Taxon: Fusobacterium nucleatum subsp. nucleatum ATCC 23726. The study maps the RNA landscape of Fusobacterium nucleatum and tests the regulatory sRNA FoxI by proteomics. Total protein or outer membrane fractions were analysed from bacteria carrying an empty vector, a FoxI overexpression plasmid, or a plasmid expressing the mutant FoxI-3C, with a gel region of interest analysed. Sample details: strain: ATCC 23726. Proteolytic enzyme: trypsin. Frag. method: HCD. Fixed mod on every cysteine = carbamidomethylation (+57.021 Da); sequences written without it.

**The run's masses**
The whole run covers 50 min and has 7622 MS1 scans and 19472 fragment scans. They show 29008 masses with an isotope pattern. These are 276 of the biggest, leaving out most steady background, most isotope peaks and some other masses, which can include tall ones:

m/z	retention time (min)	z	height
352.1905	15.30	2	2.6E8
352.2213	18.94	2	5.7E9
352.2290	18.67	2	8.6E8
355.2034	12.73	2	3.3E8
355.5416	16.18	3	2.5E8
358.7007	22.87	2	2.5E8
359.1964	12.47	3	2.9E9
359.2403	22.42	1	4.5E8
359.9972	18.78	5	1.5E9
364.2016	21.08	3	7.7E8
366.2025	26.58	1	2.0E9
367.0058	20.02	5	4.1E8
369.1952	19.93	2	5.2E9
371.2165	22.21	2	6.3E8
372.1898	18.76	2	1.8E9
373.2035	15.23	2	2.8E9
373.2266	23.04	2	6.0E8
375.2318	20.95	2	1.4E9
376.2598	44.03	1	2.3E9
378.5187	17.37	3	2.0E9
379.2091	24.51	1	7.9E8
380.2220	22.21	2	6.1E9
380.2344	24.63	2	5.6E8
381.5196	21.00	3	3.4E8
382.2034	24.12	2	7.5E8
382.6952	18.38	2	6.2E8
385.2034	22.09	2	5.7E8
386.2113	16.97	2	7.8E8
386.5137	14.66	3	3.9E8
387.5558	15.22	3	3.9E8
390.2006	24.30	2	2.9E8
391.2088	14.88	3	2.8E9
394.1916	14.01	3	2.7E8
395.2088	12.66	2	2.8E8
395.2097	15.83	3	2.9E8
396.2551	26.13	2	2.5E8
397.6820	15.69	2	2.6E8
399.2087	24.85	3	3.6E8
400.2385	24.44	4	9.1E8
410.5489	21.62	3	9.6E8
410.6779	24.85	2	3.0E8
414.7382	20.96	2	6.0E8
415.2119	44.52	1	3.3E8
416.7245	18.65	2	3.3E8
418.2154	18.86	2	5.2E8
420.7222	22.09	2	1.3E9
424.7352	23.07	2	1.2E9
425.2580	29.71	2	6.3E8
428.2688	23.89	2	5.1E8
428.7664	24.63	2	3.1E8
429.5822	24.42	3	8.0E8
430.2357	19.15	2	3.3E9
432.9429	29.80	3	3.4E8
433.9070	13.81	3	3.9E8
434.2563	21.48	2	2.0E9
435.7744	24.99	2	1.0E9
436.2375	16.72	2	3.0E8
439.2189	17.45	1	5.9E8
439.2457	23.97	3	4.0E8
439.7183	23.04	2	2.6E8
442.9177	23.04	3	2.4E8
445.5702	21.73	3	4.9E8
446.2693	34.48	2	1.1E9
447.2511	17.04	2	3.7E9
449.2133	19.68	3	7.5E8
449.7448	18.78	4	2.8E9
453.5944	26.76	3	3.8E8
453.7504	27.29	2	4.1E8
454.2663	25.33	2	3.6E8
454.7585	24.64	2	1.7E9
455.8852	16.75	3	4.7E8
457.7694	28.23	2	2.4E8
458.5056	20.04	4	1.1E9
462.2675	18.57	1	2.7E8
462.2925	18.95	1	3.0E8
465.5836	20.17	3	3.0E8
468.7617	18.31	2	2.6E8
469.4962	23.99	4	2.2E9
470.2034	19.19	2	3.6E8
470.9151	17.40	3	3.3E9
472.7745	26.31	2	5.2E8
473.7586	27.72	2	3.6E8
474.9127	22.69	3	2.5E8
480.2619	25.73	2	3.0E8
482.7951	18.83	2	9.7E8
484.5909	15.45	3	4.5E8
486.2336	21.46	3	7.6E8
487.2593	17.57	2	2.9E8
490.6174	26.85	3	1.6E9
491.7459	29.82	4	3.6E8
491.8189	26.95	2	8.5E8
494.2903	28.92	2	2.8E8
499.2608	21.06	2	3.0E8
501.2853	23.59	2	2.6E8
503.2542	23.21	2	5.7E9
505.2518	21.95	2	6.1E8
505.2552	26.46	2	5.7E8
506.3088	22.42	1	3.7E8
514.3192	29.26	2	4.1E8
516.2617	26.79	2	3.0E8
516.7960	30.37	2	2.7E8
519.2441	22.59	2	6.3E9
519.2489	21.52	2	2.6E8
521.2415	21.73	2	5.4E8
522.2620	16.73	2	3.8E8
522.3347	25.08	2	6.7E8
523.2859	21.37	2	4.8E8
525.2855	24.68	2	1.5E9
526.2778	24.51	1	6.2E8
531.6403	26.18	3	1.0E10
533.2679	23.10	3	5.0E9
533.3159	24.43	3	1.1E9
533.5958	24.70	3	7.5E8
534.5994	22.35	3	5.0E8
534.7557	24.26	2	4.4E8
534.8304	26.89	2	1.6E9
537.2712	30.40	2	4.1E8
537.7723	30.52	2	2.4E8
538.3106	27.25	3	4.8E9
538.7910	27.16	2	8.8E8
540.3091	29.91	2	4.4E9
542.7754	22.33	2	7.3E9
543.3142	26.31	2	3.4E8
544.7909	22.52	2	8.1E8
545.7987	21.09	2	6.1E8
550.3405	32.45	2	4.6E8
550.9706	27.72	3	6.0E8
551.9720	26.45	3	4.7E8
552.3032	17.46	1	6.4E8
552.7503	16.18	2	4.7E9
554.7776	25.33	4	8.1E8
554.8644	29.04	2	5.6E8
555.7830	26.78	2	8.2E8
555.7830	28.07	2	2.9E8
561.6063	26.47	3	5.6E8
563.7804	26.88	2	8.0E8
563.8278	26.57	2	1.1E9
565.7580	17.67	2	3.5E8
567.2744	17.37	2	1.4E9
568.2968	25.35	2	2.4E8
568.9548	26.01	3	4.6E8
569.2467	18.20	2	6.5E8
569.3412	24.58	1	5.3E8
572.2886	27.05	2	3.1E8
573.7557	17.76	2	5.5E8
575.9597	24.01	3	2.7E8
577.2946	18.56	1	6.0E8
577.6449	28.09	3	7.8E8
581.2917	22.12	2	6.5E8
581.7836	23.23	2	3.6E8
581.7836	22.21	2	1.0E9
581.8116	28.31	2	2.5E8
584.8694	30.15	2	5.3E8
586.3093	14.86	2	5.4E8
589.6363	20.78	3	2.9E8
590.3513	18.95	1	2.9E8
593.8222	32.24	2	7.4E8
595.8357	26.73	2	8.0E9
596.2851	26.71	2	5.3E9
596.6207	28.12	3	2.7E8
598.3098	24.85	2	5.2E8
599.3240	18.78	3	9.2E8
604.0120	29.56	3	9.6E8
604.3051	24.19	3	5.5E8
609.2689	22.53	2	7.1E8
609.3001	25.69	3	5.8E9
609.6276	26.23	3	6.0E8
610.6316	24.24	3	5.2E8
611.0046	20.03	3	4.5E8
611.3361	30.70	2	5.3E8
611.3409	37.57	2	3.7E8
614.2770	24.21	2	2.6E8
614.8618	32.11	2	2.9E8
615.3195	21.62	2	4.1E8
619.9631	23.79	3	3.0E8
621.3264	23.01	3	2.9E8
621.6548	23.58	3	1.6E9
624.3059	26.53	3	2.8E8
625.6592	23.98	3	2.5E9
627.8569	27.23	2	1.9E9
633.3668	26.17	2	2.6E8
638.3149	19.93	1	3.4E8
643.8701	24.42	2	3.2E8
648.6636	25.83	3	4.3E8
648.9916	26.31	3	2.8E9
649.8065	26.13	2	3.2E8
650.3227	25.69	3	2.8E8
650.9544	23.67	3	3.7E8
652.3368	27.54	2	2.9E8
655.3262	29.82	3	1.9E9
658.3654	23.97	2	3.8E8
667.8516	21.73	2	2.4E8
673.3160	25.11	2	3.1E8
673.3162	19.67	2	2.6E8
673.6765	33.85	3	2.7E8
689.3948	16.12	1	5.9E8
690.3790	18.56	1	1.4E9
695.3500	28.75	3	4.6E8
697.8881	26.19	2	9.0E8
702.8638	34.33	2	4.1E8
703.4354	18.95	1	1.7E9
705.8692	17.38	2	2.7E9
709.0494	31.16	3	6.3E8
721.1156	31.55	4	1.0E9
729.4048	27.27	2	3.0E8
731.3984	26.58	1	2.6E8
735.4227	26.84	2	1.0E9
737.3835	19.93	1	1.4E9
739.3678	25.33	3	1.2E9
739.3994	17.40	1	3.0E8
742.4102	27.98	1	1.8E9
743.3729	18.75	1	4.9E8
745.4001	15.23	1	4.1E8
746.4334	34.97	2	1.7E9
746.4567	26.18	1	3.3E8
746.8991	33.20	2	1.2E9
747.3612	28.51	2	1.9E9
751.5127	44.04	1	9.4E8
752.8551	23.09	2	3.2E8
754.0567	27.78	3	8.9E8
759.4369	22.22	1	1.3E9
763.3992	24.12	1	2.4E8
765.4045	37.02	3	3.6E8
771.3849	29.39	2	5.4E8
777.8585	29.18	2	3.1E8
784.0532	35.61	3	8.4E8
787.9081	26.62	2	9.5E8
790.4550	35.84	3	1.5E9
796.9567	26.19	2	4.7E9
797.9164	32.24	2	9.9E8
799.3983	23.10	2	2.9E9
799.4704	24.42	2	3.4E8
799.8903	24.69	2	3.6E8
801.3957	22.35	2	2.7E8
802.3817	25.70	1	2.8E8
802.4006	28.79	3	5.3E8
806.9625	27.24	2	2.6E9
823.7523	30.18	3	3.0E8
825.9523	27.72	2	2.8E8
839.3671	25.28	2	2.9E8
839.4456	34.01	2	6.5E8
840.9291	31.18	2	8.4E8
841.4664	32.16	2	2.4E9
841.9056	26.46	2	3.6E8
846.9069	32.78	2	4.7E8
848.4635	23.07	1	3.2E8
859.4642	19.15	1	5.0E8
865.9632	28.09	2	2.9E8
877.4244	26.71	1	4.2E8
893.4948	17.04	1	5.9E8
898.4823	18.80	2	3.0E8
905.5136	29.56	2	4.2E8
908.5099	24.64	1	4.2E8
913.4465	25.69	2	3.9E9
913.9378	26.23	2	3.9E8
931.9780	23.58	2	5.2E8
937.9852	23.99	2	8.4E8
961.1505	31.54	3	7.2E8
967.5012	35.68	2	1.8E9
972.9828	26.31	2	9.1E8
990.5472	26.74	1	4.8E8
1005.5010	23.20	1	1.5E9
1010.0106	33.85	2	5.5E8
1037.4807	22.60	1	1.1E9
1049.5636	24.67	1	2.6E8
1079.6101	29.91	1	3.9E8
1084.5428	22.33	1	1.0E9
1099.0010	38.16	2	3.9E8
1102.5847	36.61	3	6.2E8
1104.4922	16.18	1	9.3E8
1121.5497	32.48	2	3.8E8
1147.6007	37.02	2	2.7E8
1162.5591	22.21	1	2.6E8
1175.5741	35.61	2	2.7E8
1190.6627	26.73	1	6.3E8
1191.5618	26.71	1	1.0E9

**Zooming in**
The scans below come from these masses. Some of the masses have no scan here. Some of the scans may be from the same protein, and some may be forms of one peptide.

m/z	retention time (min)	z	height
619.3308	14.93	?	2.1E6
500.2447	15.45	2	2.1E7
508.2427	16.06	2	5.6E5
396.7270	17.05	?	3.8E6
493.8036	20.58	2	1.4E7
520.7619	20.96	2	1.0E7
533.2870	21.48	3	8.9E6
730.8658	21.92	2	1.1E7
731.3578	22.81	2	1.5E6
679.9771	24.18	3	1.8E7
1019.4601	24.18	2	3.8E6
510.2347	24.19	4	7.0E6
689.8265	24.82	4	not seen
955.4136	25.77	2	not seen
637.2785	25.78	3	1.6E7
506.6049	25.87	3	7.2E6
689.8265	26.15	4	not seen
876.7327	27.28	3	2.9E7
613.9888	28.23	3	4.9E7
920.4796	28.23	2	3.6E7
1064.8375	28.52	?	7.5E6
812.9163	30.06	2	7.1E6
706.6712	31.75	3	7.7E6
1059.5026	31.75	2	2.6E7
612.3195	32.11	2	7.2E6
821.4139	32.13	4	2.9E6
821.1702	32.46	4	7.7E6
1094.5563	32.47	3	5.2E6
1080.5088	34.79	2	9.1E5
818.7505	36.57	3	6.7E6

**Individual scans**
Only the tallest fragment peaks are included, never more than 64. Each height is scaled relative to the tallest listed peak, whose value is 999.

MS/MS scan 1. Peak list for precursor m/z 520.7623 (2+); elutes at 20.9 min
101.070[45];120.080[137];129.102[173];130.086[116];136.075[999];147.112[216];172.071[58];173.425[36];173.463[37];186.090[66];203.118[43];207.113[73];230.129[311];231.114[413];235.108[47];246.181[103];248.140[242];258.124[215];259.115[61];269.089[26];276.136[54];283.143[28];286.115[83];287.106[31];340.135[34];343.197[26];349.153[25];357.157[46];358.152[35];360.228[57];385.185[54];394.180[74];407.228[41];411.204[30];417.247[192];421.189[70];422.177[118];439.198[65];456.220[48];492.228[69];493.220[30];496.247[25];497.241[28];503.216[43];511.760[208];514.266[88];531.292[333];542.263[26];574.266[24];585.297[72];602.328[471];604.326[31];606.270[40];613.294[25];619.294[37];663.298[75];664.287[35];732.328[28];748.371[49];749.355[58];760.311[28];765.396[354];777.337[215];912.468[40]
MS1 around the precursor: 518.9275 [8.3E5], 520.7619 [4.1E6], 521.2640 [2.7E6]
Rank 1: QFYANGNVK
Confidence in the match: very high
Alternative assignments: none
What each peak is:
101.070	a1
120.080	Imm-F
129.102	y1-H2O
130.086	y1-NH3
136.075	Imm-Y
147.112	y1
172.071	internal NG
186.090	internal AN
207.113	internal YA-CO
235.108	internal YA
246.181	y2
248.140	a2
258.124	b2-H2O
276.136	b2
286.115	internal NGN
343.197	y3-NH3
349.153	internal YAN
360.228	y3
385.185	internal NGNV
411.204	a3
417.247	y4
421.189	b3-H2O
422.177	b3-NH3
439.198	b3
492.228	b4-H2O
493.220	b4-NH3
511.760	prec-H2O²⁺
514.266	y5-NH3
531.292	y5
585.297	y6-NH3
602.328	y6
606.270	b5-H2O
663.298	b6-H2O
664.287	b6-NH3
748.371	y7-NH3
765.396	y7
777.337	b7-H2O
912.468	y8

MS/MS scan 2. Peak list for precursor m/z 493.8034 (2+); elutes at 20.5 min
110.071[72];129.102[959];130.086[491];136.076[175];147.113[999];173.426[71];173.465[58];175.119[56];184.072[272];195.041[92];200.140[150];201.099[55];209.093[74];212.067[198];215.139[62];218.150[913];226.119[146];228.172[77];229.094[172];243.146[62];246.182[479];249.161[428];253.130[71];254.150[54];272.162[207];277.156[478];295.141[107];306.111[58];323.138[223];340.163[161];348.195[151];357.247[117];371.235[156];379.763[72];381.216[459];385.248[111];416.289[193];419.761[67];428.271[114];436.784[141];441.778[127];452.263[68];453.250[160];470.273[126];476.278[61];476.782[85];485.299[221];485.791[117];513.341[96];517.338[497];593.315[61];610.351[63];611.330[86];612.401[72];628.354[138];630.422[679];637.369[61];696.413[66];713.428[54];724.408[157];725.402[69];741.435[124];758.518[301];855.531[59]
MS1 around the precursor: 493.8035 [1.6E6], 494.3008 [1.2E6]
Rank 1: NNKLTGIVK
Confidence in the match: very high
Alternative assignments: none
What each peak is:
129.102	y1-H2O
130.086	y1-NH3
147.113	y1
201.099	a2
212.067	b2-NH3
215.139	internal LT
228.172	y2-H2O
229.094	b2
243.146	internal NK
246.182	y2
254.150	internal LTG-H2O
272.162	internal LTG
277.156	b5-H2O²⁺
340.163	b3-NH3
379.763	y7²⁺
385.248	internal LTGI
416.289	y4
428.271	y8-NH3²⁺
436.784	y8²⁺
452.263	b4-H2O
453.250	b4-NH3
470.273	b4
485.299	prec-NH3²⁺
517.338	y5
630.422	y6
724.408	b7-NH3
741.435	b7
758.518	y7
855.531	y8-NH3

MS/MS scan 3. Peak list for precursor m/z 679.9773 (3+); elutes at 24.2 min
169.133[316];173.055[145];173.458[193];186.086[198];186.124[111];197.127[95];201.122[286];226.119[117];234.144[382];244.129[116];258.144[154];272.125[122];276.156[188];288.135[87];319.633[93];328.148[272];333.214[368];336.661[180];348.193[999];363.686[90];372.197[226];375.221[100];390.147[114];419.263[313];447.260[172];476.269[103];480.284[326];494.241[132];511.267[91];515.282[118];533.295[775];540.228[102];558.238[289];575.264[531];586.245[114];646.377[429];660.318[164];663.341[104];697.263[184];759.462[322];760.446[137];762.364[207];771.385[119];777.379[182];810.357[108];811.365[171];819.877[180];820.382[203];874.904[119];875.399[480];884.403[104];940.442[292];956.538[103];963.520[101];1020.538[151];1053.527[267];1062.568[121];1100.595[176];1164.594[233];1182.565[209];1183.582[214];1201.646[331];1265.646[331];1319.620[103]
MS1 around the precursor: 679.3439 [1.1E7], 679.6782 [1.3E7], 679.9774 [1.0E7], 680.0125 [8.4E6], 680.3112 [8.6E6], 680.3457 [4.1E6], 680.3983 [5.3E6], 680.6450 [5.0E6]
Rank 1: DGVQDGFHEIYNEDGSKK
Confidence in the match: very high
Alternative assignments: none
What each peak is:
173.055	b2
244.129	a3
272.125	b3
419.263	y4
660.318	y11²⁺
762.364	y13²⁺
777.379	y7
811.365	y14-NH3²⁺
819.877	y14²⁺
820.382	y14²⁺ 13C
874.904	y15-H2O²⁺
875.399	y15-NH3²⁺
940.442	y8
1053.527	y9
1182.565	y10
1319.620	y11
Probably co-isolated: GKM[Oxidation]QNPVTGSGGM[Oxidation]LIGTVEK/3 at m/z 679.34, with b2 186.124, y2 276.156, y5 533.295, b5 575.264, y6 646.377, y7 759.462, b7 771.385, y9 963.520, y10 1020.538, y12 1164.594, y13 1265.646

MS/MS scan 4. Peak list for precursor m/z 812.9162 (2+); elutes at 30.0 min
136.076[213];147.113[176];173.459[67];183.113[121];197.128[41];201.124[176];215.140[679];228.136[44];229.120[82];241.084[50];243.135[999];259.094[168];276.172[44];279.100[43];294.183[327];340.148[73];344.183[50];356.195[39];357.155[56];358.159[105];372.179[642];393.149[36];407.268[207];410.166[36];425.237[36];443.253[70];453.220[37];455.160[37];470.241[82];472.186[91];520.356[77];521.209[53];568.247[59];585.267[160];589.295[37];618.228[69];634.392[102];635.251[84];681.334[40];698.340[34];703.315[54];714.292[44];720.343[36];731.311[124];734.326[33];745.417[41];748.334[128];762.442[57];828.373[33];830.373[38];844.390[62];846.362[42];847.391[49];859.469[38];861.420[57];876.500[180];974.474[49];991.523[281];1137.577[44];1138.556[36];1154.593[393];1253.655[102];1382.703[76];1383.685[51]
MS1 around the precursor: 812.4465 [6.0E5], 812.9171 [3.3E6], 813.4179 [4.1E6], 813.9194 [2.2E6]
Rank 1: LEEVYDNQNIIFK
Confidence in the match: very high
Alternative assignments: none
What each peak is:
136.076	Imm-Y
147.113	y1
201.124	internal EV-CO
215.140	a2
228.136	internal NI
229.120	internal EV
241.084	internal EE-H2O
243.135	b2
259.094	internal EE
276.172	y2-H2O
279.100	internal YD
294.183	y2
344.183	a3
356.195	internal QNI
357.155	internal NQN
372.179	b3
407.268	y3
470.241	internal NQNI
520.356	y4
634.392	y5
745.417	y6-NH3
846.362	b7-NH3
859.469	y7-NH3
876.500	y7
991.523	y8
1137.577	y9-NH3
1154.593	y9
1253.655	y10
1382.703	y11

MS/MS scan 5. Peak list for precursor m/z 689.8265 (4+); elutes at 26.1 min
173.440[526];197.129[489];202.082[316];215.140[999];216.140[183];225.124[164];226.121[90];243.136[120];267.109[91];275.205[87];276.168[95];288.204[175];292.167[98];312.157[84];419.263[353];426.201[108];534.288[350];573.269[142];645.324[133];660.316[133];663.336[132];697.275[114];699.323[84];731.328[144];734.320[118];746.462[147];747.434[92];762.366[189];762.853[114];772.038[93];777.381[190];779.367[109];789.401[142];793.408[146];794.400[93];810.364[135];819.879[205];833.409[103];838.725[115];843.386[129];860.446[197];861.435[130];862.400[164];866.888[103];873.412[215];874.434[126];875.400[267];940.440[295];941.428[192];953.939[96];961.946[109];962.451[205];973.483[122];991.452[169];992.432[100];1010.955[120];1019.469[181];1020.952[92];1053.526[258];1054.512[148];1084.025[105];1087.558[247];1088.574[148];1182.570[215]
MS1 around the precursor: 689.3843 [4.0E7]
Compared with scan 3, this peptide measures about 718.37 Da heavier. The peaks in common include scan 3's y4, y7, y8, y9, y10, y11²⁺, y13²⁺ and y14²⁺.
Rank 1: EISNFKDGVQDGFHEIYNEDGSKK
Confidence in the match: very high
Alternative assignments: none
What each peak is:
202.082	internal SN
215.140	a2
216.140	a2 13C
225.124	b2-H2O
243.136	b2
267.109	internal HE
275.205	y2
312.157	b3-H2O
419.263	y4
426.201	b4-H2O
534.288	y5
573.269	b5-H2O
645.324	y6-H2O
660.316	y11²⁺
663.336	y6
762.366	y13²⁺
777.381	y7
779.367	b14-NH3²⁺
819.879	y14²⁺
838.725	y22³⁺
843.386	b15-H2O²⁺
873.412	b8-H2O
875.400	y15-NH3²⁺
940.440	y8
961.946	y17²⁺
962.451	y17²⁺ 13C
1010.955	y18-NH3²⁺
1019.469	y18²⁺
1053.526	y9
1182.570	y10

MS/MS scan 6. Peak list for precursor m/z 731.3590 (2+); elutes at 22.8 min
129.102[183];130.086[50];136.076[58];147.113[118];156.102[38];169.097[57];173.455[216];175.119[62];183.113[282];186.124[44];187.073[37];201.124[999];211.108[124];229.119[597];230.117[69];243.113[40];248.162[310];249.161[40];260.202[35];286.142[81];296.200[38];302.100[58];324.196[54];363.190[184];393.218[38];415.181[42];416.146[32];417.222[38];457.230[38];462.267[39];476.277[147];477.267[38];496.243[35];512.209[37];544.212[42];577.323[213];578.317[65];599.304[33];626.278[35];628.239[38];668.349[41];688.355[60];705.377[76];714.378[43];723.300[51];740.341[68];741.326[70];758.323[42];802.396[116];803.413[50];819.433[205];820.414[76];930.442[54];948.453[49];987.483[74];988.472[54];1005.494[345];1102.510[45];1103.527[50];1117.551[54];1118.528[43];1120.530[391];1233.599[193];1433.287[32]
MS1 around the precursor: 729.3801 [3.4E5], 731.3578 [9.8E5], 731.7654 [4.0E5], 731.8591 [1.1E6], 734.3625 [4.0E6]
Rank 1: EVLDGENQTLN[Deamidated]TK
Confidence in the match: very high
Alternative assignments: none
What each peak is:
129.102	y1-H2O
130.086	y1-NH3
147.113	y1
187.073	internal GE
201.124	a2
211.108	b2-H2O
229.119	b2
243.113	internal NQ
248.162	y2
286.142	internal LDG
302.100	internal DGE
324.196	b3-H2O
363.190	y3
415.181	internal LDGE
416.146	internal DGEN
457.230	b4
476.277	y4
496.243	b5-H2O
577.323	y5
688.355	y6-NH3
705.377	y6
802.396	y7-NH3
819.433	y7
930.442	y8-H2O
948.453	y8
987.483	y9-H2O
988.472	y9-NH3
1005.494	y9
1102.510	y10-H2O
1120.530	y10
1233.599	y11

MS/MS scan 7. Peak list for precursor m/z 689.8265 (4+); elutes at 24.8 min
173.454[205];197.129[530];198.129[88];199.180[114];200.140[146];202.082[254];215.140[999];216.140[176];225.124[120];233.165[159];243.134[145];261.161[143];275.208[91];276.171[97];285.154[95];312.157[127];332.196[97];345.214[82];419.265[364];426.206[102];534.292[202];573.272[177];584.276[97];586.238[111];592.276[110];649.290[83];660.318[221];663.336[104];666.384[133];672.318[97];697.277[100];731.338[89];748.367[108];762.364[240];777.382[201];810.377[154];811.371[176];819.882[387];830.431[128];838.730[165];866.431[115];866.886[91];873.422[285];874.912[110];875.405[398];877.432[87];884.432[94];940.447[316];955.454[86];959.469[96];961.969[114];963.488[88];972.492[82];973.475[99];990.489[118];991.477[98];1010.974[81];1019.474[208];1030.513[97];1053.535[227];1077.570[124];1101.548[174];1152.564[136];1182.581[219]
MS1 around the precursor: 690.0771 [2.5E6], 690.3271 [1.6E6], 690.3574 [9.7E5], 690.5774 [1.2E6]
Same precursor as scan 5. Shared peaks include that scan's y8, y9, y10, y11²⁺, y13²⁺, y14²⁺, y18²⁺ and y22³⁺.
Rank 1: EISNFKDGVQDGFHEIYNEDGSKK
Confidence in the match: very high
Alternative assignments: none
What each peak is:
202.082	internal SN
215.140	a2
225.124	b2-H2O
243.134	b2
275.208	y2
276.171	internal FK
312.157	b3-H2O
345.214	y3-NH3
419.265	y4
426.206	b4-H2O
534.292	y5
573.272	b5-H2O
660.318	y11²⁺
663.336	y6
762.364	y13²⁺
777.382	y7
811.371	y14-NH3²⁺
819.882	y14²⁺
838.730	y22³⁺
873.422	b8-H2O
874.912	y15-H2O²⁺
875.405	y15-NH3²⁺
940.447	y8
961.969	y17²⁺
972.492	b9-H2O
973.475	b9-NH3
990.489	b9
1019.474	y18²⁺
1053.535	y9
1101.548	b10-NH3
1182.581	y10

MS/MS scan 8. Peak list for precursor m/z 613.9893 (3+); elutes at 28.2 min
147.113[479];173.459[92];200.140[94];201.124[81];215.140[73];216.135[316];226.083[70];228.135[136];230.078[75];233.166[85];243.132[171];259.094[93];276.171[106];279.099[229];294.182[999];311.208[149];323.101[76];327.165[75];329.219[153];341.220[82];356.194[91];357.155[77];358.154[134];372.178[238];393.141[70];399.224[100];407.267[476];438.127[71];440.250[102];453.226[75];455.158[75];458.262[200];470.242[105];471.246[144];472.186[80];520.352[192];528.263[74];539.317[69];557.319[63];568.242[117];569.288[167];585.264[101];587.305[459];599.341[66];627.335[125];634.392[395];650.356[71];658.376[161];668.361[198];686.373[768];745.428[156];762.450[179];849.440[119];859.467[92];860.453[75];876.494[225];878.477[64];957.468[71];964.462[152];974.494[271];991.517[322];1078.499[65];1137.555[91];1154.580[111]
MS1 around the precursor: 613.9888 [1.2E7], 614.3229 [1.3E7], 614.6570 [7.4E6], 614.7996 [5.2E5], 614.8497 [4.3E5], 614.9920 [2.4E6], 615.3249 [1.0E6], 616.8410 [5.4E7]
Against scan 4, the neutral mass is about 215.13 Da heavier. Shared peaks include that scan's y1, y2, y3, y4, y5, y7, y8 and y9. Moved by the same mass: scan 4's b2 to 458.262 (b4 here), b3 to 587.305 (b5 here).
Rank 1: SKLEEVYDNQNIIFK
Confidence in the match: very high
Alternative assignments: none
What each peak is:
147.113	y1
200.140	internal NI-CO
216.135	b2
228.135	internal NI
230.078	internal DN
259.094	internal EE
276.171	y2-H2O
279.099	internal YD
294.182	y2
311.208	b3-H2O
329.219	b3
341.220	internal NII
356.194	internal QNI
357.155	internal NQN
372.178	internal LEE
393.141	internal YDN
407.267	y3
440.250	b4-H2O
458.262	b4
471.246	internal LEEV
520.352	y4
569.288	b5-H2O
587.305	b5
627.335	y10²⁺
634.392	y5
658.376	a6
668.361	b6-H2O
686.373	b6
745.428	y6-NH3
762.450	y6
849.440	b7
859.467	y7-NH3
876.494	y7
964.462	b8
974.494	y8-NH3
991.517	y8
1078.499	b9
1137.555	y9-NH3
1154.580	y9

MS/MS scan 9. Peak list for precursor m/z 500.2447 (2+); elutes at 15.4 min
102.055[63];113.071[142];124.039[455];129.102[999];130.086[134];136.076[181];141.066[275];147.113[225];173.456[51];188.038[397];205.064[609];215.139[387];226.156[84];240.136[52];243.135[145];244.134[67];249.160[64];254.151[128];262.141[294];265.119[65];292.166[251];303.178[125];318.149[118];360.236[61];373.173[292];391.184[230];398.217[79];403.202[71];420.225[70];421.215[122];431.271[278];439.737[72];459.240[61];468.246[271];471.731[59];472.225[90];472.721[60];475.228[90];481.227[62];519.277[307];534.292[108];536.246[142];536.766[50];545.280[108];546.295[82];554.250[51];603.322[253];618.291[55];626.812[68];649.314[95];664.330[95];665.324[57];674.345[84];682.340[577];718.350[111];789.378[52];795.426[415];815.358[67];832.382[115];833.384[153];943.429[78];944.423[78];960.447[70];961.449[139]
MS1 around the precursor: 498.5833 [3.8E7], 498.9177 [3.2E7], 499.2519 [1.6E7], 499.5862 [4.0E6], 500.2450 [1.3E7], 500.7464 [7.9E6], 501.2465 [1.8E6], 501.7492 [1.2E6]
Rank 1: GM[Oxidation]IYKEDK
Confidence in the match: very high
Alternative assignments: none
What each peak is:
102.055	Imm-E
129.102	y1-H2O
130.086	y1-NH3
136.076	Imm-Y
141.066	b2-CH4SO
147.113	y1
205.064	b2
254.151	b3-CH4SO
262.141	y2
318.149	b3
373.173	y3-H2O
391.184	y3
398.217	y6²⁺
439.737	y7-CH4SO²⁺
468.246	prec-CH4SO²⁺
471.731	y7²⁺
519.277	y4
534.292	internal IYKE
664.330	y5-H2O
682.340	y5
789.378	b7-CH4SO
795.426	y6

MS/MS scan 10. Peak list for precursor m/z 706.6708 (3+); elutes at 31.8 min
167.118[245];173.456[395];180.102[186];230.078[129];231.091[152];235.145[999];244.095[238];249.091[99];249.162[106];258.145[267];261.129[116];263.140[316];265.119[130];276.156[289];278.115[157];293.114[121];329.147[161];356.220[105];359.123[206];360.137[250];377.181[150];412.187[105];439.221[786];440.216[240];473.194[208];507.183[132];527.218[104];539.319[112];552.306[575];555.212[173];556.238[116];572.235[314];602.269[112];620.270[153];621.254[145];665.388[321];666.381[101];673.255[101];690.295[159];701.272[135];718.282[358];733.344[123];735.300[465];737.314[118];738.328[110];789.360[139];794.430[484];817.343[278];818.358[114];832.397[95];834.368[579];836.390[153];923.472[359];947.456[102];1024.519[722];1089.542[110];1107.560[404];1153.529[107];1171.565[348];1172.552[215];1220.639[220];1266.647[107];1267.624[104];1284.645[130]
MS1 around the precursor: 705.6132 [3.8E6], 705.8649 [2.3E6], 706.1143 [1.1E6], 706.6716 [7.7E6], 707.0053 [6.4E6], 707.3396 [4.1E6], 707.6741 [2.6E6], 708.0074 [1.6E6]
Rank 1: VYNEDNVLM[Oxidation]TEEILYEK
Confidence in the match: very high
Alternative assignments: none
What each peak is:
230.078	internal DN
235.145	a2
244.095	internal NE
249.091	internal M[Oxidation]T
258.145	y2-H2O
261.129	internal LM[Oxidation]
263.140	b2
265.119	internal YE-CO
276.156	y2
278.115	internal YN
293.114	internal YE
329.147	internal DNV
356.220	internal EIL
359.123	internal NED
377.181	b3
439.221	y3
552.306	y4
621.254	b5
665.388	y5
735.300	b6
794.430	y6
817.343	b7-NH3
834.368	b7
923.472	y7
947.456	b8
1024.519	y8
1107.560	y9-CH4SO
1153.529	y9-H2O
1171.565	y9
1220.639	y10-CH4SO
1266.647	y10-H2O
1267.624	y10-NH3
1284.645	y10

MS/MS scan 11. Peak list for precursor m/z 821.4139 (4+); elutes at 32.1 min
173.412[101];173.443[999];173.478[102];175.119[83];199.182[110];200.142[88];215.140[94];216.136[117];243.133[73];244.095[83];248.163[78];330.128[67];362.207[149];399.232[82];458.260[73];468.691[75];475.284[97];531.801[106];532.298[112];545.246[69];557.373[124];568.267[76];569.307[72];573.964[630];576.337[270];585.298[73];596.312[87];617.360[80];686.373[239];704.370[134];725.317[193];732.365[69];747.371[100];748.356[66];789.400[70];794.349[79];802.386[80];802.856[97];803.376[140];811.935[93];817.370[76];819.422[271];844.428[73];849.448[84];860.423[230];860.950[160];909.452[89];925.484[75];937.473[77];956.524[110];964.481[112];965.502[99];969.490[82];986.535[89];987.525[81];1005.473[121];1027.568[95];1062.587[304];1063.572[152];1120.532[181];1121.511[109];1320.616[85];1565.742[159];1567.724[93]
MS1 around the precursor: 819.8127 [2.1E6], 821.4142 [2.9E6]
Relative to scan 6, the neutral mass is about 1820.92 Da heavier. The peaks in common include that scan's y2, y7, y9 and y10.
Rank 1: SKLEEVYDNQNIIFKEVLDGEN[Deamidated]QTLNTK
Confidence in the match: moderate
Alternative assignments: SKLEEVYDNQNIIFKEVLDGENQ[Deamidated]TLNTK [very low]
Positional isomers that this scan does not fully resolve.
What each peak is under the best match:
216.136	b2
248.163	y2
362.207	y3
458.260	b4
475.284	y4
576.337	y5
686.373	b6
802.386	y7-NH3
819.422	y7
849.448	b7
860.423	b22³⁺
925.484	y16²⁺
964.481	b8
1005.473	y9
1120.532	y10
1320.616	b11

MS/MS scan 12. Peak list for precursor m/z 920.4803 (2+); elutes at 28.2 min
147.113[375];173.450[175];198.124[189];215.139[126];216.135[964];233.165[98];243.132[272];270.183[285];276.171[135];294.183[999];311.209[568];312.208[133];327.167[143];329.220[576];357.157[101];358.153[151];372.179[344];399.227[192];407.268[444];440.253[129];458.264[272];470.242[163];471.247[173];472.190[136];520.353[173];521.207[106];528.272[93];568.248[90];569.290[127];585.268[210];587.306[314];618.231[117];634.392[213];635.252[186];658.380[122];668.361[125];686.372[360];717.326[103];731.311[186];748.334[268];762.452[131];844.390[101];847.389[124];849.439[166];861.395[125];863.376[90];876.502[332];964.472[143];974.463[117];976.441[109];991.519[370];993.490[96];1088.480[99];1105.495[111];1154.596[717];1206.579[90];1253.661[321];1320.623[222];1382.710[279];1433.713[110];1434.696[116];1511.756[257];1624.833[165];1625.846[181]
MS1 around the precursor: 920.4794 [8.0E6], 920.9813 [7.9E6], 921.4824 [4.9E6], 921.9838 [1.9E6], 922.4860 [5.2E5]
The same neutral mass as scan 8, in a different charge state and at about the same time. Recurring here: scan 8's y2, y3, y4, y5, y6, y7, y8 and y9.
Rank 1: SKLEEVYDNQNIIFK
Confidence in the match: very high
Alternative assignments: none
What each peak is:
147.113	y1
198.124	b2-H2O
216.135	b2
276.171	y2-H2O
294.183	y2
311.209	b3-H2O
329.220	b3
357.157	internal NQN
372.179	internal LEE
407.268	y3
440.253	b4-H2O
458.264	b4
470.242	internal NQNI
471.247	internal LEEV
520.353	y4
569.290	b5-H2O
587.306	b5
634.392	y5
658.380	a6
668.361	b6-H2O
686.372	b6
762.452	y6
849.439	b7
876.502	y7
964.472	b8
991.519	y8
1154.596	y9
1206.579	b10
1253.661	y10
1320.623	b11
1382.710	y11
1433.713	b12
1511.756	y12
1624.833	y13
1625.846	y13 13C

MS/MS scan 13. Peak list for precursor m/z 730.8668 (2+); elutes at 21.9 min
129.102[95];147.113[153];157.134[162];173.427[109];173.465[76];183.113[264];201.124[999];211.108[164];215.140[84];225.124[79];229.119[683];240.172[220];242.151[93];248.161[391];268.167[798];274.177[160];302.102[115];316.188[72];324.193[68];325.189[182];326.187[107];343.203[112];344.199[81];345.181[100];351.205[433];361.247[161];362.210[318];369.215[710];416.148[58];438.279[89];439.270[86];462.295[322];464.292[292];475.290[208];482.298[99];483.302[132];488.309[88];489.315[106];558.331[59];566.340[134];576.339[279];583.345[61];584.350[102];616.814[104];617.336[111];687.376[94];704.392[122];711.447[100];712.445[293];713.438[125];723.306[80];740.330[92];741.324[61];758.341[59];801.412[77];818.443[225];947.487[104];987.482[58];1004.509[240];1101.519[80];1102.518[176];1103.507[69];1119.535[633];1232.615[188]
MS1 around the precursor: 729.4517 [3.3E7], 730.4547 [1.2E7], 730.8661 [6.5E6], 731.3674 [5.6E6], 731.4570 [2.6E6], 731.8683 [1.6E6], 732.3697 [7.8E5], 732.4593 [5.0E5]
Against scan 6, this peptide measures about 0.98 Da lighter. Shared peaks include that scan's b2, y1 and y2. Moved by the same mass: that scan's y3 to 362.210, y4 to 475.290, y5 to 576.339, y6 to 704.392, y7 to 818.443.
Rank 1: EVLDGENQTLNTK
Confidence in the match: very high
Alternative assignments: none
What each peak is:
129.102	y1-H2O
147.113	y1
201.124	a2
211.108	b2-H2O
215.140	internal TL
229.119	b2
248.161	y2
302.102	internal DGE
324.193	b3-H2O
344.199	y3-H2O
345.181	y3-NH3
362.210	y3
475.290	y4
558.331	y5-H2O
576.339	y5
616.814	y11²⁺
687.376	y6-NH3
704.392	y6
801.412	y7-NH3
818.443	y7
947.487	y8
987.482	y9-NH3
1004.509	y9
1101.519	y10-H2O
1102.518	y10-NH3
1119.535	y10
1232.615	y11

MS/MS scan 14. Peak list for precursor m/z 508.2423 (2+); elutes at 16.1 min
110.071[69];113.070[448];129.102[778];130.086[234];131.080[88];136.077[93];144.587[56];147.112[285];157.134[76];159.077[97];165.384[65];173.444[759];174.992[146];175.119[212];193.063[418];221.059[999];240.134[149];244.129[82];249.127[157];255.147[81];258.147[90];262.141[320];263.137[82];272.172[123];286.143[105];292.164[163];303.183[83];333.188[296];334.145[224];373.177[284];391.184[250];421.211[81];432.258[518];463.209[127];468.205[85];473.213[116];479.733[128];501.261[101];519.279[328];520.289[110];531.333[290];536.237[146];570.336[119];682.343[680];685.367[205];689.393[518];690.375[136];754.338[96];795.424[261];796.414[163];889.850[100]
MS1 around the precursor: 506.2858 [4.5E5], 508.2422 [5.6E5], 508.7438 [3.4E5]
Against scan 9, this peptide measures about 16.00 Da heavier. The peaks in common include that scan's y1, y2, y3, y4, y5 and y6. Moved by the same mass, divided by the ion's charge: scan 9's b2 to 221.059, b3 to 334.145, y7²⁺ to 479.733.
Rank 1: GM[Dioxidation]IYKEDK
Confidence in the match: high
Alternative assignments: none
What each peak is:
129.102	y1-H2O
130.086	y1-NH3
136.077	Imm-Y
147.112	y1
193.063	a2
221.059	b2
240.134	internal KE-H2O
244.129	y2-H2O
258.147	internal KE
262.141	y2
292.164	internal YK
334.145	b3
373.177	y3-H2O
391.184	y3
421.211	internal YKE
479.733	y7²⁺
501.261	y4-H2O
519.279	y4
536.237	internal YKED
682.343	y5
754.338	b6
795.424	y6

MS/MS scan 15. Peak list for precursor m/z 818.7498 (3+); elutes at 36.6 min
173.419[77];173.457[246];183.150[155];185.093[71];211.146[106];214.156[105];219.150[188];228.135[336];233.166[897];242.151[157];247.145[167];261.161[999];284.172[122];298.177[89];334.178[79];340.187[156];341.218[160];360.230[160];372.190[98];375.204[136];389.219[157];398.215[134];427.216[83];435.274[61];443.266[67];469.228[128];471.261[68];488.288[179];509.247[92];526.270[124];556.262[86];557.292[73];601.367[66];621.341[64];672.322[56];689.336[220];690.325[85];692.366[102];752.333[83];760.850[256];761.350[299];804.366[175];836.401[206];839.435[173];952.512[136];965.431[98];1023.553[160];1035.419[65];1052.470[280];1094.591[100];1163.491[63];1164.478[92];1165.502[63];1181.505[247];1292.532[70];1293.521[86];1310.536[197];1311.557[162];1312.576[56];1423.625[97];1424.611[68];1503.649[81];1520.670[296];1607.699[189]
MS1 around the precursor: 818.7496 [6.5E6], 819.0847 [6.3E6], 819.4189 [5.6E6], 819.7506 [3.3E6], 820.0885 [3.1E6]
Rank 1: LFVQLFVSPLEESEFYQNHK
Confidence in the match: very high
Alternative assignments: none
What each peak is:
219.150	internal FV-CO
228.135	internal VQ
233.166	a2
247.145	internal FV
261.161	b2
284.172	y2
298.177	internal SPL
340.187	internal PLE
341.218	internal VQL
360.230	b3
389.219	internal QLF
398.215	y3
427.216	internal SPLE
469.228	internal PLEE
471.261	b4-NH3
488.288	b4
509.247	y4-NH3
526.270	y4
556.262	internal PLEES
601.367	b5
672.322	y5-NH3
689.336	y5
752.333	y12-NH3²⁺
760.850	y12²⁺
761.350	y12²⁺ 13C
804.366	y13²⁺
836.401	y6
965.431	y7
1052.470	y8
1163.491	y9-H2O
1164.478	y9-NH3
1181.505	y9
1292.532	y10-H2O
1293.521	y10-NH3
1310.536	y10
1423.625	y11
1503.649	y12-NH3
1520.670	y12
1607.699	y13
Probably co-isolated: GGAGGDEAALFAADLFR/2 at m/z 819.40, with y6 692.366, y7 839.435, y9 1023.553, y10 1094.591

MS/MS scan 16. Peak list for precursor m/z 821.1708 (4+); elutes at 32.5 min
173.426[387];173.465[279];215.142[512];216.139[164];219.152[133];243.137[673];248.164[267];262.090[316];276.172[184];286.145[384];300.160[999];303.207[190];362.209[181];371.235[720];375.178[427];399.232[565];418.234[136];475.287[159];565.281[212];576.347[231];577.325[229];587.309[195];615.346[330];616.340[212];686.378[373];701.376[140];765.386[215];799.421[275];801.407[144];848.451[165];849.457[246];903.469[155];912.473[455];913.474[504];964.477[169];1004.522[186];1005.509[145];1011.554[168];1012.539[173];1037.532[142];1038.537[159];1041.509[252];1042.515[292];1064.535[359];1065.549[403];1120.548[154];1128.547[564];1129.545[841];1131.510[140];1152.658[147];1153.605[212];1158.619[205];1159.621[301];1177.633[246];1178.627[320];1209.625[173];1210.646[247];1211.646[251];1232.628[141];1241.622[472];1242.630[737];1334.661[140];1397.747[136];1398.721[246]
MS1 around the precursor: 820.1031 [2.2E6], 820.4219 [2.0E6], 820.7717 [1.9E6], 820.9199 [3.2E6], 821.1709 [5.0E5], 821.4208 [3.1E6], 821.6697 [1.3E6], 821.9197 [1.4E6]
Compared with scan 8, the neutral mass is about 1441.71 Da heavier. The peaks in common include that scan's b2, b5, b6, b7 and b8.
Rank 1: SKLEEVYDNQNIIFKEVLDGENQTLNTK
Confidence in the match: high
Alternative assignments: none
What each peak is:
216.139	b2
248.164	y2
362.209	y3
475.287	y4
576.347	y5
587.309	b5
686.378	b6
765.386	b13-NH3²⁺
799.421	y27⁴⁺
801.407	y7-NH3
849.457	b7
964.477	b8
1004.522	y9
1038.537	y18²⁺
1065.549	y27³⁺
1159.621	y20²⁺
1232.628	y11
Probably co-isolated: IEGVLSEFTVM[Oxidation]DGVK/2 at m/z 820.42, with b2 243.137, b3 300.160, y3 303.207, y4 418.234, y9 1041.509, y11 1241.622

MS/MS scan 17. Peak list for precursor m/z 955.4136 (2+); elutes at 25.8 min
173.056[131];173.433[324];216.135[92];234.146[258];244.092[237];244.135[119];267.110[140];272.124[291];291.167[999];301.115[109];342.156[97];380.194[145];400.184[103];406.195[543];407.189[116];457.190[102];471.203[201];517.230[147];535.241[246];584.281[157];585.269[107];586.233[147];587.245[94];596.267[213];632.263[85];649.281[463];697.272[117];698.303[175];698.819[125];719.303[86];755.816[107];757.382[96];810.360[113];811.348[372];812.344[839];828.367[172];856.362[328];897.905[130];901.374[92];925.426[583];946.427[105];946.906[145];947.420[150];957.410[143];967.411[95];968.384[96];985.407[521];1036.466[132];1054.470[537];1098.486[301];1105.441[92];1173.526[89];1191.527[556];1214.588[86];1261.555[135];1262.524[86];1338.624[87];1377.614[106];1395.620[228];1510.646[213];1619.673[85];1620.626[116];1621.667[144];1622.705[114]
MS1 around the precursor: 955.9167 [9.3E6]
Compared with scan 3, this peptide measures about 128.10 Da lighter. Recurring here: that scan's b2 and b3. Shifted by that mass: scan 3's y4 to 291.167 (y3 here), y7 to 649.281 (y6 here), y8 to 812.344 (y7 here), y9 to 925.426 (y8 here), y10 to 1054.470 (y9 here).
Rank 1: DGVQDGFHEIYNEDGSK
Confidence in the match: very high
Alternative assignments: none
What each peak is:
173.056	b2
216.135	y2-H2O
234.146	y2
244.092	internal QD
267.110	internal HE
272.124	b3
291.167	y3
301.115	internal QDG
342.156	internal GFH
380.194	internal HEI
400.184	b4
406.195	y4
471.203	internal GFHE
517.230	y5-H2O
535.241	y5
596.267	y10²⁺
632.263	y6-NH3
649.281	y6
719.303	b7
811.348	y14-NH3²⁺
812.344	y7
828.367	a8
856.362	b8
897.905	y16²⁺
925.426	y8
946.906	prec-NH3²⁺
957.410	a9
968.384	b9-NH3
985.407	b9
1036.466	y9-H2O
1054.470	y9
1098.486	b10
1173.526	y10-H2O
1191.527	y10
1261.555	b11
1377.614	y12-H2O
1395.620	y12
1510.646	y13
1619.673	b14
1621.667	y14-NH3

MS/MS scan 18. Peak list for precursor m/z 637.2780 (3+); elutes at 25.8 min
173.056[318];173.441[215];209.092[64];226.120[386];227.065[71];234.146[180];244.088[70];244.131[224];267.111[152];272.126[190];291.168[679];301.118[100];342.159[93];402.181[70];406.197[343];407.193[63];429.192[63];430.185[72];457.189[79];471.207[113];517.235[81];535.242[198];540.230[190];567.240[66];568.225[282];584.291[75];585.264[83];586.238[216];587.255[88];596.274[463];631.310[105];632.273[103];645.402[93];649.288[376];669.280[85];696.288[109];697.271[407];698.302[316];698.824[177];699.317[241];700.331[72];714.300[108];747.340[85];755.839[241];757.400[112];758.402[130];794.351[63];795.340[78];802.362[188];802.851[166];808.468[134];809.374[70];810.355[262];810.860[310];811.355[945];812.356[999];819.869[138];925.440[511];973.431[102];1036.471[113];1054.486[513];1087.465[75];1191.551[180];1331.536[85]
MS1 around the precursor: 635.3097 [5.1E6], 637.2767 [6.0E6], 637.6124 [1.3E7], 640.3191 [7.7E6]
Same neutral mass as scan 17, at another charge and at about the same time. Recurring here: that scan's y4, y5, y6, y7, y8, y9, y10 and y10²⁺.
Rank 1: DGVQDGFHEIYNEDGSK
Confidence in the match: very high
Alternative assignments: none
What each peak is:
173.056	b2
234.146	y2
244.131	a3
267.111	internal HE
272.126	b3
291.168	y3
301.118	internal QDG
342.159	internal GFH
406.197	y4
457.189	internal DGFH
471.207	internal GFHE
517.235	y5-H2O
535.242	y5
587.255	y10-H2O²⁺
596.274	y10²⁺
649.288	y6
755.839	y13²⁺
794.351	y7-H2O
795.340	y7-NH3
810.355	b14²⁺
810.860	y14-H2O²⁺
811.355	y14-NH3²⁺
812.356	y7
819.869	y14²⁺
925.440	y8
1036.471	y9-H2O
1054.486	y9
1191.551	y10

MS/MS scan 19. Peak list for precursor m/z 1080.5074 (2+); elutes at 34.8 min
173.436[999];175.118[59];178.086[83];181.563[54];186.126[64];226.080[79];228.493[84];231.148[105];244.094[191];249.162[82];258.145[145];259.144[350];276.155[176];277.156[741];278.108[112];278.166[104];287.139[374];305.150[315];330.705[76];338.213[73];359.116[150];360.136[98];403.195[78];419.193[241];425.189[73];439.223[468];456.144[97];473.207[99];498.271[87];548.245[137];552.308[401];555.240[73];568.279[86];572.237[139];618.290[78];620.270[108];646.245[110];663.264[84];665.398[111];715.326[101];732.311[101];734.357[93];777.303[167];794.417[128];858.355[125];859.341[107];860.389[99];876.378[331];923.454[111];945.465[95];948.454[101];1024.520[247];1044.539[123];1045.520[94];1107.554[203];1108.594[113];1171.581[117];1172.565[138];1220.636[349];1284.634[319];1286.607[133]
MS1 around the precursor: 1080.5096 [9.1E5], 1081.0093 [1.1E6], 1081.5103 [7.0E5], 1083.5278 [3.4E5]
Compared with scan 10, this peptide measures about 42.01 Da heavier. Shared peaks include scan 10's y2, y3, y4, y5, y6, y7, y8 and y10. Moved by the same mass: scan 10's b2 to 305.150, b3 to 419.193, b5 to 663.264, b6 to 777.303, b7 to 876.378.
Rank 1: [Acetyl]-VYNEDNVLM[Oxidation]TEEILYEK
Confidence in the match: high
Alternative assignments: none
What each peak is:
244.094	internal NE
258.145	y2-H2O
276.155	y2
277.156	a2
287.139	b2-H2O
305.150	b2
419.193	b3
439.223	y3
548.245	b4
552.308	y4
646.245	b5-NH3
663.264	b5
665.398	y5
777.303	b6
794.417	y6
858.355	b7-H2O
859.341	b7-NH3
876.378	b7
923.454	y7
1024.520	y8
1107.554	y9-CH4SO
1220.636	y10-CH4SO
1284.634	y10

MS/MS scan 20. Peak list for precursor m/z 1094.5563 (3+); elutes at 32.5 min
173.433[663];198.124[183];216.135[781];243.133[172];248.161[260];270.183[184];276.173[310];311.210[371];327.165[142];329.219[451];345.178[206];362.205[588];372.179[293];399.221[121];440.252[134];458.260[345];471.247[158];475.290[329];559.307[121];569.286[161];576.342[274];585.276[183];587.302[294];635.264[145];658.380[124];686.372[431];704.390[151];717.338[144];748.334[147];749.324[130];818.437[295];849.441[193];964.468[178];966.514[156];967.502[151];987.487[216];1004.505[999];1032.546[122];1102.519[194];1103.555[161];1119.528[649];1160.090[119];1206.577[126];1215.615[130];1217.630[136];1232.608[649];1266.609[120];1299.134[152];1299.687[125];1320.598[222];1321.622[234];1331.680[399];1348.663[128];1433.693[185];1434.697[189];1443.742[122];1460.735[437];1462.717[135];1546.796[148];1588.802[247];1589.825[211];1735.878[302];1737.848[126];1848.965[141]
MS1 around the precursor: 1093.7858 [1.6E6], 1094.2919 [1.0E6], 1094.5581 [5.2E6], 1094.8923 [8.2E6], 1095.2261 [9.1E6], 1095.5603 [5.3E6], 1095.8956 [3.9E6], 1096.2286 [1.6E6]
The same neutral mass as scan 16, at another charge and at about the same time. The peaks in common include scan 16's b7, b8, y2, y3, y4, y5, y9 and y11.
Rank 1: SKLEEVYDNQNIIFKEVLDGENQTLNTK
Confidence in the match: very high
Alternative assignments: none
What each peak is:
198.124	b2-H2O
216.135	b2
243.133	internal LE
248.161	y2
276.173	internal FK
311.210	b3-H2O
329.219	b3
345.178	y3-NH3
362.205	y3
372.179	internal LEE
440.252	b4-H2O
458.260	b4
471.247	internal LEEV
475.290	y4
559.307	y5-NH3
569.286	b5-H2O
576.342	y5
587.302	b5
658.380	a6
686.372	b6
704.390	y6
717.338	b12²⁺
818.437	y7
849.441	b7
964.468	b8
987.487	y9-NH3
1004.505	y9
1102.519	y10-NH3
1119.528	y10
1206.577	b10
1232.608	y11
1320.598	b11
1331.680	y12
1433.693	b12
1434.697	b12 13C
1460.735	y13
1546.796	b13
1588.802	y14
1735.878	y15
1848.965	y16

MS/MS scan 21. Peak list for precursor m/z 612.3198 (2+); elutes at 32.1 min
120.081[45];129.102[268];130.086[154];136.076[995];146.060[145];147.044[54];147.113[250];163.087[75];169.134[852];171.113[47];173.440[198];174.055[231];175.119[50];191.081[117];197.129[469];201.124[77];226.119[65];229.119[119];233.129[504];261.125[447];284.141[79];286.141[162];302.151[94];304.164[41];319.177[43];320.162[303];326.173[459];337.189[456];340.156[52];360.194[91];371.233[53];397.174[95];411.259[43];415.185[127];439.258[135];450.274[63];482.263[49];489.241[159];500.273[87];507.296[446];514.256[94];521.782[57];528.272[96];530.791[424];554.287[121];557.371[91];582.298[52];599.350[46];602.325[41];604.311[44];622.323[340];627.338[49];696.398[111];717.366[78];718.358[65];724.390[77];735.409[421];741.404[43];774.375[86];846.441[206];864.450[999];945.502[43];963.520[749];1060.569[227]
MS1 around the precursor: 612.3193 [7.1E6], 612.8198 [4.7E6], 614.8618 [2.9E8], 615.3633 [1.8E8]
Rank 1: YPVEIDGLW[Trp->Kynurenin]K
Confidence in the match: high
Alternative assignments: none
What each peak is:
129.102	y1-H2O
130.086	y1-NH3
136.076	Imm-Y
147.113	y1
169.134	internal PV-CO
171.113	internal GL
197.129	internal PV
201.124	internal VE-CO
229.119	internal VE
233.129	a2
261.125	b2
286.141	internal IDG
319.177	y2-H2O
320.162	y2-NH3
326.173	internal PVE
337.189	y2
360.194	b3
415.185	internal EIDG
439.258	internal PVEI
450.274	y3
482.263	y8²⁺
489.241	b4
507.296	y4
521.782	y9-H2O²⁺
530.791	y9²⁺
554.287	internal PVEID
602.325	b5
604.311	y5-H2O
622.323	y5
735.409	y6
774.375	b7
846.441	y7-H2O
864.450	y7
945.502	y8-H2O
963.520	y8
1060.569	y9

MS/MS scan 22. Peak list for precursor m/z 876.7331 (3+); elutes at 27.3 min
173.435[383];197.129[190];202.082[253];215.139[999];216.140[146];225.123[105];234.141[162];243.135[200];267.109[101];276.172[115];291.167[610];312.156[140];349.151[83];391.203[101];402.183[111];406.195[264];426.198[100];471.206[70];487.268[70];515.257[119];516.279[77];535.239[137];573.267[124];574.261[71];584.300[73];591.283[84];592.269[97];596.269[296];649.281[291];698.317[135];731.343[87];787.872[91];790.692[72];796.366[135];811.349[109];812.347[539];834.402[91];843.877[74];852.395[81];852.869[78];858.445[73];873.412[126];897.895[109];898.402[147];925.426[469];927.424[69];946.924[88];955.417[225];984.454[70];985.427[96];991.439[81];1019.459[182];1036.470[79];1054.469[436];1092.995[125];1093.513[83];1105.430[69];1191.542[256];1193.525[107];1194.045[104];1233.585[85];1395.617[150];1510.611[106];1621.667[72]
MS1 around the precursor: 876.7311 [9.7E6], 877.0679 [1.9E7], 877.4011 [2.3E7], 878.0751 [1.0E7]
Against scan 5, this peptide measures about 128.10 Da lighter. Recurring here: that scan's b2. Moved by the same mass: scan 5's y4 to 291.167 (y3 here), y5 to 406.195 (y4 here), y6 to 535.239 (y5 here), y7 to 649.281 (y6 here), y8 to 812.347 (y7 here).
Rank 1: EISNFKDGVQDGFHEIYNEDGSK
Confidence in the match: very high
Alternative assignments: none
What each peak is:
202.082	internal SN
215.139	a2
225.123	b2-H2O
234.141	y2
243.135	b2
267.109	internal HE
276.172	internal FK
291.167	y3
312.156	b3-H2O
349.151	internal SNF
406.195	y4
426.198	b4-H2O
535.239	y5
573.267	b5-H2O
574.261	b5-NH3
591.283	b5
596.269	y10²⁺
649.281	y6
698.317	y12²⁺
787.872	b14²⁺
811.349	y14-NH3²⁺
812.347	y7
834.402	b7
843.877	b15-NH3²⁺
852.395	b15²⁺
873.412	b8-H2O
897.895	y16²⁺
898.402	y16²⁺ 13C
925.426	y8
955.417	y17²⁺
1019.459	y18²⁺
1036.470	y9-H2O
1054.469	y9
1092.995	y19²⁺
1191.542	y10
1193.525	y21²⁺
1233.585	b11
1395.617	y12
1621.667	y14-NH3

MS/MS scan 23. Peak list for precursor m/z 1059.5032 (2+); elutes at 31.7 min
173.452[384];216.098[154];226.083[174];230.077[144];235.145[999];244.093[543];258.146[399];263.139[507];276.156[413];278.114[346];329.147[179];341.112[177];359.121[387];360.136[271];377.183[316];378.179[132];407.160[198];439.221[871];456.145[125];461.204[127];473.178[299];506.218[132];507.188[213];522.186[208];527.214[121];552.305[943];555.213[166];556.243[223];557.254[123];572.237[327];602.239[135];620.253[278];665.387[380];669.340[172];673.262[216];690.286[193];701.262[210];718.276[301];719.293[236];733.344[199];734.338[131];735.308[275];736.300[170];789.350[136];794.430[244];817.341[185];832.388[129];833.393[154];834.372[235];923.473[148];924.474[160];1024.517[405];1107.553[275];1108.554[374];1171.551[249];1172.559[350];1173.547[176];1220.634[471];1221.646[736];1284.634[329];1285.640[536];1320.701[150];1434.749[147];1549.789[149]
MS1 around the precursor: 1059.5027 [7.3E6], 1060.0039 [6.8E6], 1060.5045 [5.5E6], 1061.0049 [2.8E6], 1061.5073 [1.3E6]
Same neutral mass as scan 10, in a different charge state and at about the same time. Shared peaks include that scan's y3, y4, y5, y6, y7, y8, y9 and y10.
Rank 1: VYNEDNVLM[Oxidation]TEEILYEK
Confidence in the match: very high
Alternative assignments: none
What each peak is:
216.098	internal NE-CO
226.083	internal NE-H2O
230.077	internal DN
235.145	a2
244.093	internal NE
258.146	y2-H2O
263.139	b2
276.156	y2
278.114	internal YN
329.147	internal DNV
341.112	internal NED-H2O
359.121	internal NED
377.183	b3
439.221	y3
506.218	b4
522.186	internal YNED
552.305	y4
665.387	y5
718.276	b6-NH3
735.308	b6
794.430	y6
817.341	b7-NH3
834.372	b7
923.473	y7
924.474	y7 13C
1024.517	y8
1107.553	y9-CH4SO
1108.554	y9-CH4SO 13C
1171.551	y9
1172.559	y9 13C
1220.634	y10-CH4SO
1284.634	y10

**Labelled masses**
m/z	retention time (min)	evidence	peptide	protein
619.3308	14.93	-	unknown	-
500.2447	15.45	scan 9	GM[Oxidation]IYKEDK	MORN repeat protein (D5RAH8)
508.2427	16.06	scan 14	GM[Dioxidation]IYKEDK	MORN repeat protein (D5RAH8)
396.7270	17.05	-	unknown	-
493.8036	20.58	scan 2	NNKLTGIVK	MORN repeat protein (D5RAH8)
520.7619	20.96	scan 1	QFYANGNVK	MORN repeat protein (D5RAH8)
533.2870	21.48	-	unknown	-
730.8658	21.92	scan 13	EVLDGENQTLNTK	MORN repeat protein (D5RAH8)
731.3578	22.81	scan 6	EVLDGENQTLN[Deamidated]TK	MORN repeat protein (D5RAH8)
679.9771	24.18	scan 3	DGVQDGFHEIYNEDGSKK	MORN repeat protein (D5RAH8)
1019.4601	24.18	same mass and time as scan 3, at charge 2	DGVQDGFHEIYNEDGSKK	MORN repeat protein (D5RAH8)
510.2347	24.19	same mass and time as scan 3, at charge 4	DGVQDGFHEIYNEDGSKK	MORN repeat protein (D5RAH8)
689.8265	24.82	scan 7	EISNFKDGVQDGFHEIYNEDGSKK	MORN repeat protein (D5RAH8)
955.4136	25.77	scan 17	DGVQDGFHEIYNEDGSK	MORN repeat protein (D5RAH8)
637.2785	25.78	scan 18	DGVQDGFHEIYNEDGSK	MORN repeat protein (D5RAH8)
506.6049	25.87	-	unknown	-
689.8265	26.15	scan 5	EISNFKDGVQDGFHEIYNEDGSKK	MORN repeat protein (D5RAH8)
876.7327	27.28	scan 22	EISNFKDGVQDGFHEIYNEDGSK	MORN repeat protein (D5RAH8)
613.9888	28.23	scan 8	SKLEEVYDNQNIIFK	MORN repeat protein (D5RAH8)
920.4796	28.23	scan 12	SKLEEVYDNQNIIFK	MORN repeat protein (D5RAH8)
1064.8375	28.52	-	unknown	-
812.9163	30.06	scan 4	LEEVYDNQNIIFK	MORN repeat protein (D5RAH8)
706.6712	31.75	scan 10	VYNEDNVLM[Oxidation]TEEILYEK	MORN repeat protein (D5RAH8)
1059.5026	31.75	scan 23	VYNEDNVLM[Oxidation]TEEILYEK	MORN repeat protein (D5RAH8)
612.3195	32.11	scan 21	YPVEIDGLW[Trp->Kynurenin]K	MORN repeat protein (D5RAH8)
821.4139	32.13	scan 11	SKLEEVYDNQNIIFKEVLDGEN[Deamidated]QTLNTK (site uncertain)	MORN repeat protein (D5RAH8)
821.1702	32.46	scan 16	SKLEEVYDNQNIIFKEVLDGENQTLNTK	MORN repeat protein (D5RAH8)
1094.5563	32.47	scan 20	SKLEEVYDNQNIIFKEVLDGENQTLNTK	MORN repeat protein (D5RAH8)
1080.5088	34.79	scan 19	[Acetyl]-VYNEDNVLM[Oxidation]TEEILYEK	MORN repeat protein (D5RAH8)
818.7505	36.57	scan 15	LFVQLFVSPLEESEFYQNHK	MORN repeat protein (D5RAH8)

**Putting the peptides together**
- Scans 1, 2, 3, 4, 5, 6, 7, 8, 9, 10, 11, 12, 13, 14, 15, 16, 17, 18, 19, 20, 21, 22 and 23: 14 peptides of MORN repeat protein (HMPREF0397_0213, D5RAH8). These scans cover residues 162-253 and 263-295 of its 368 residues.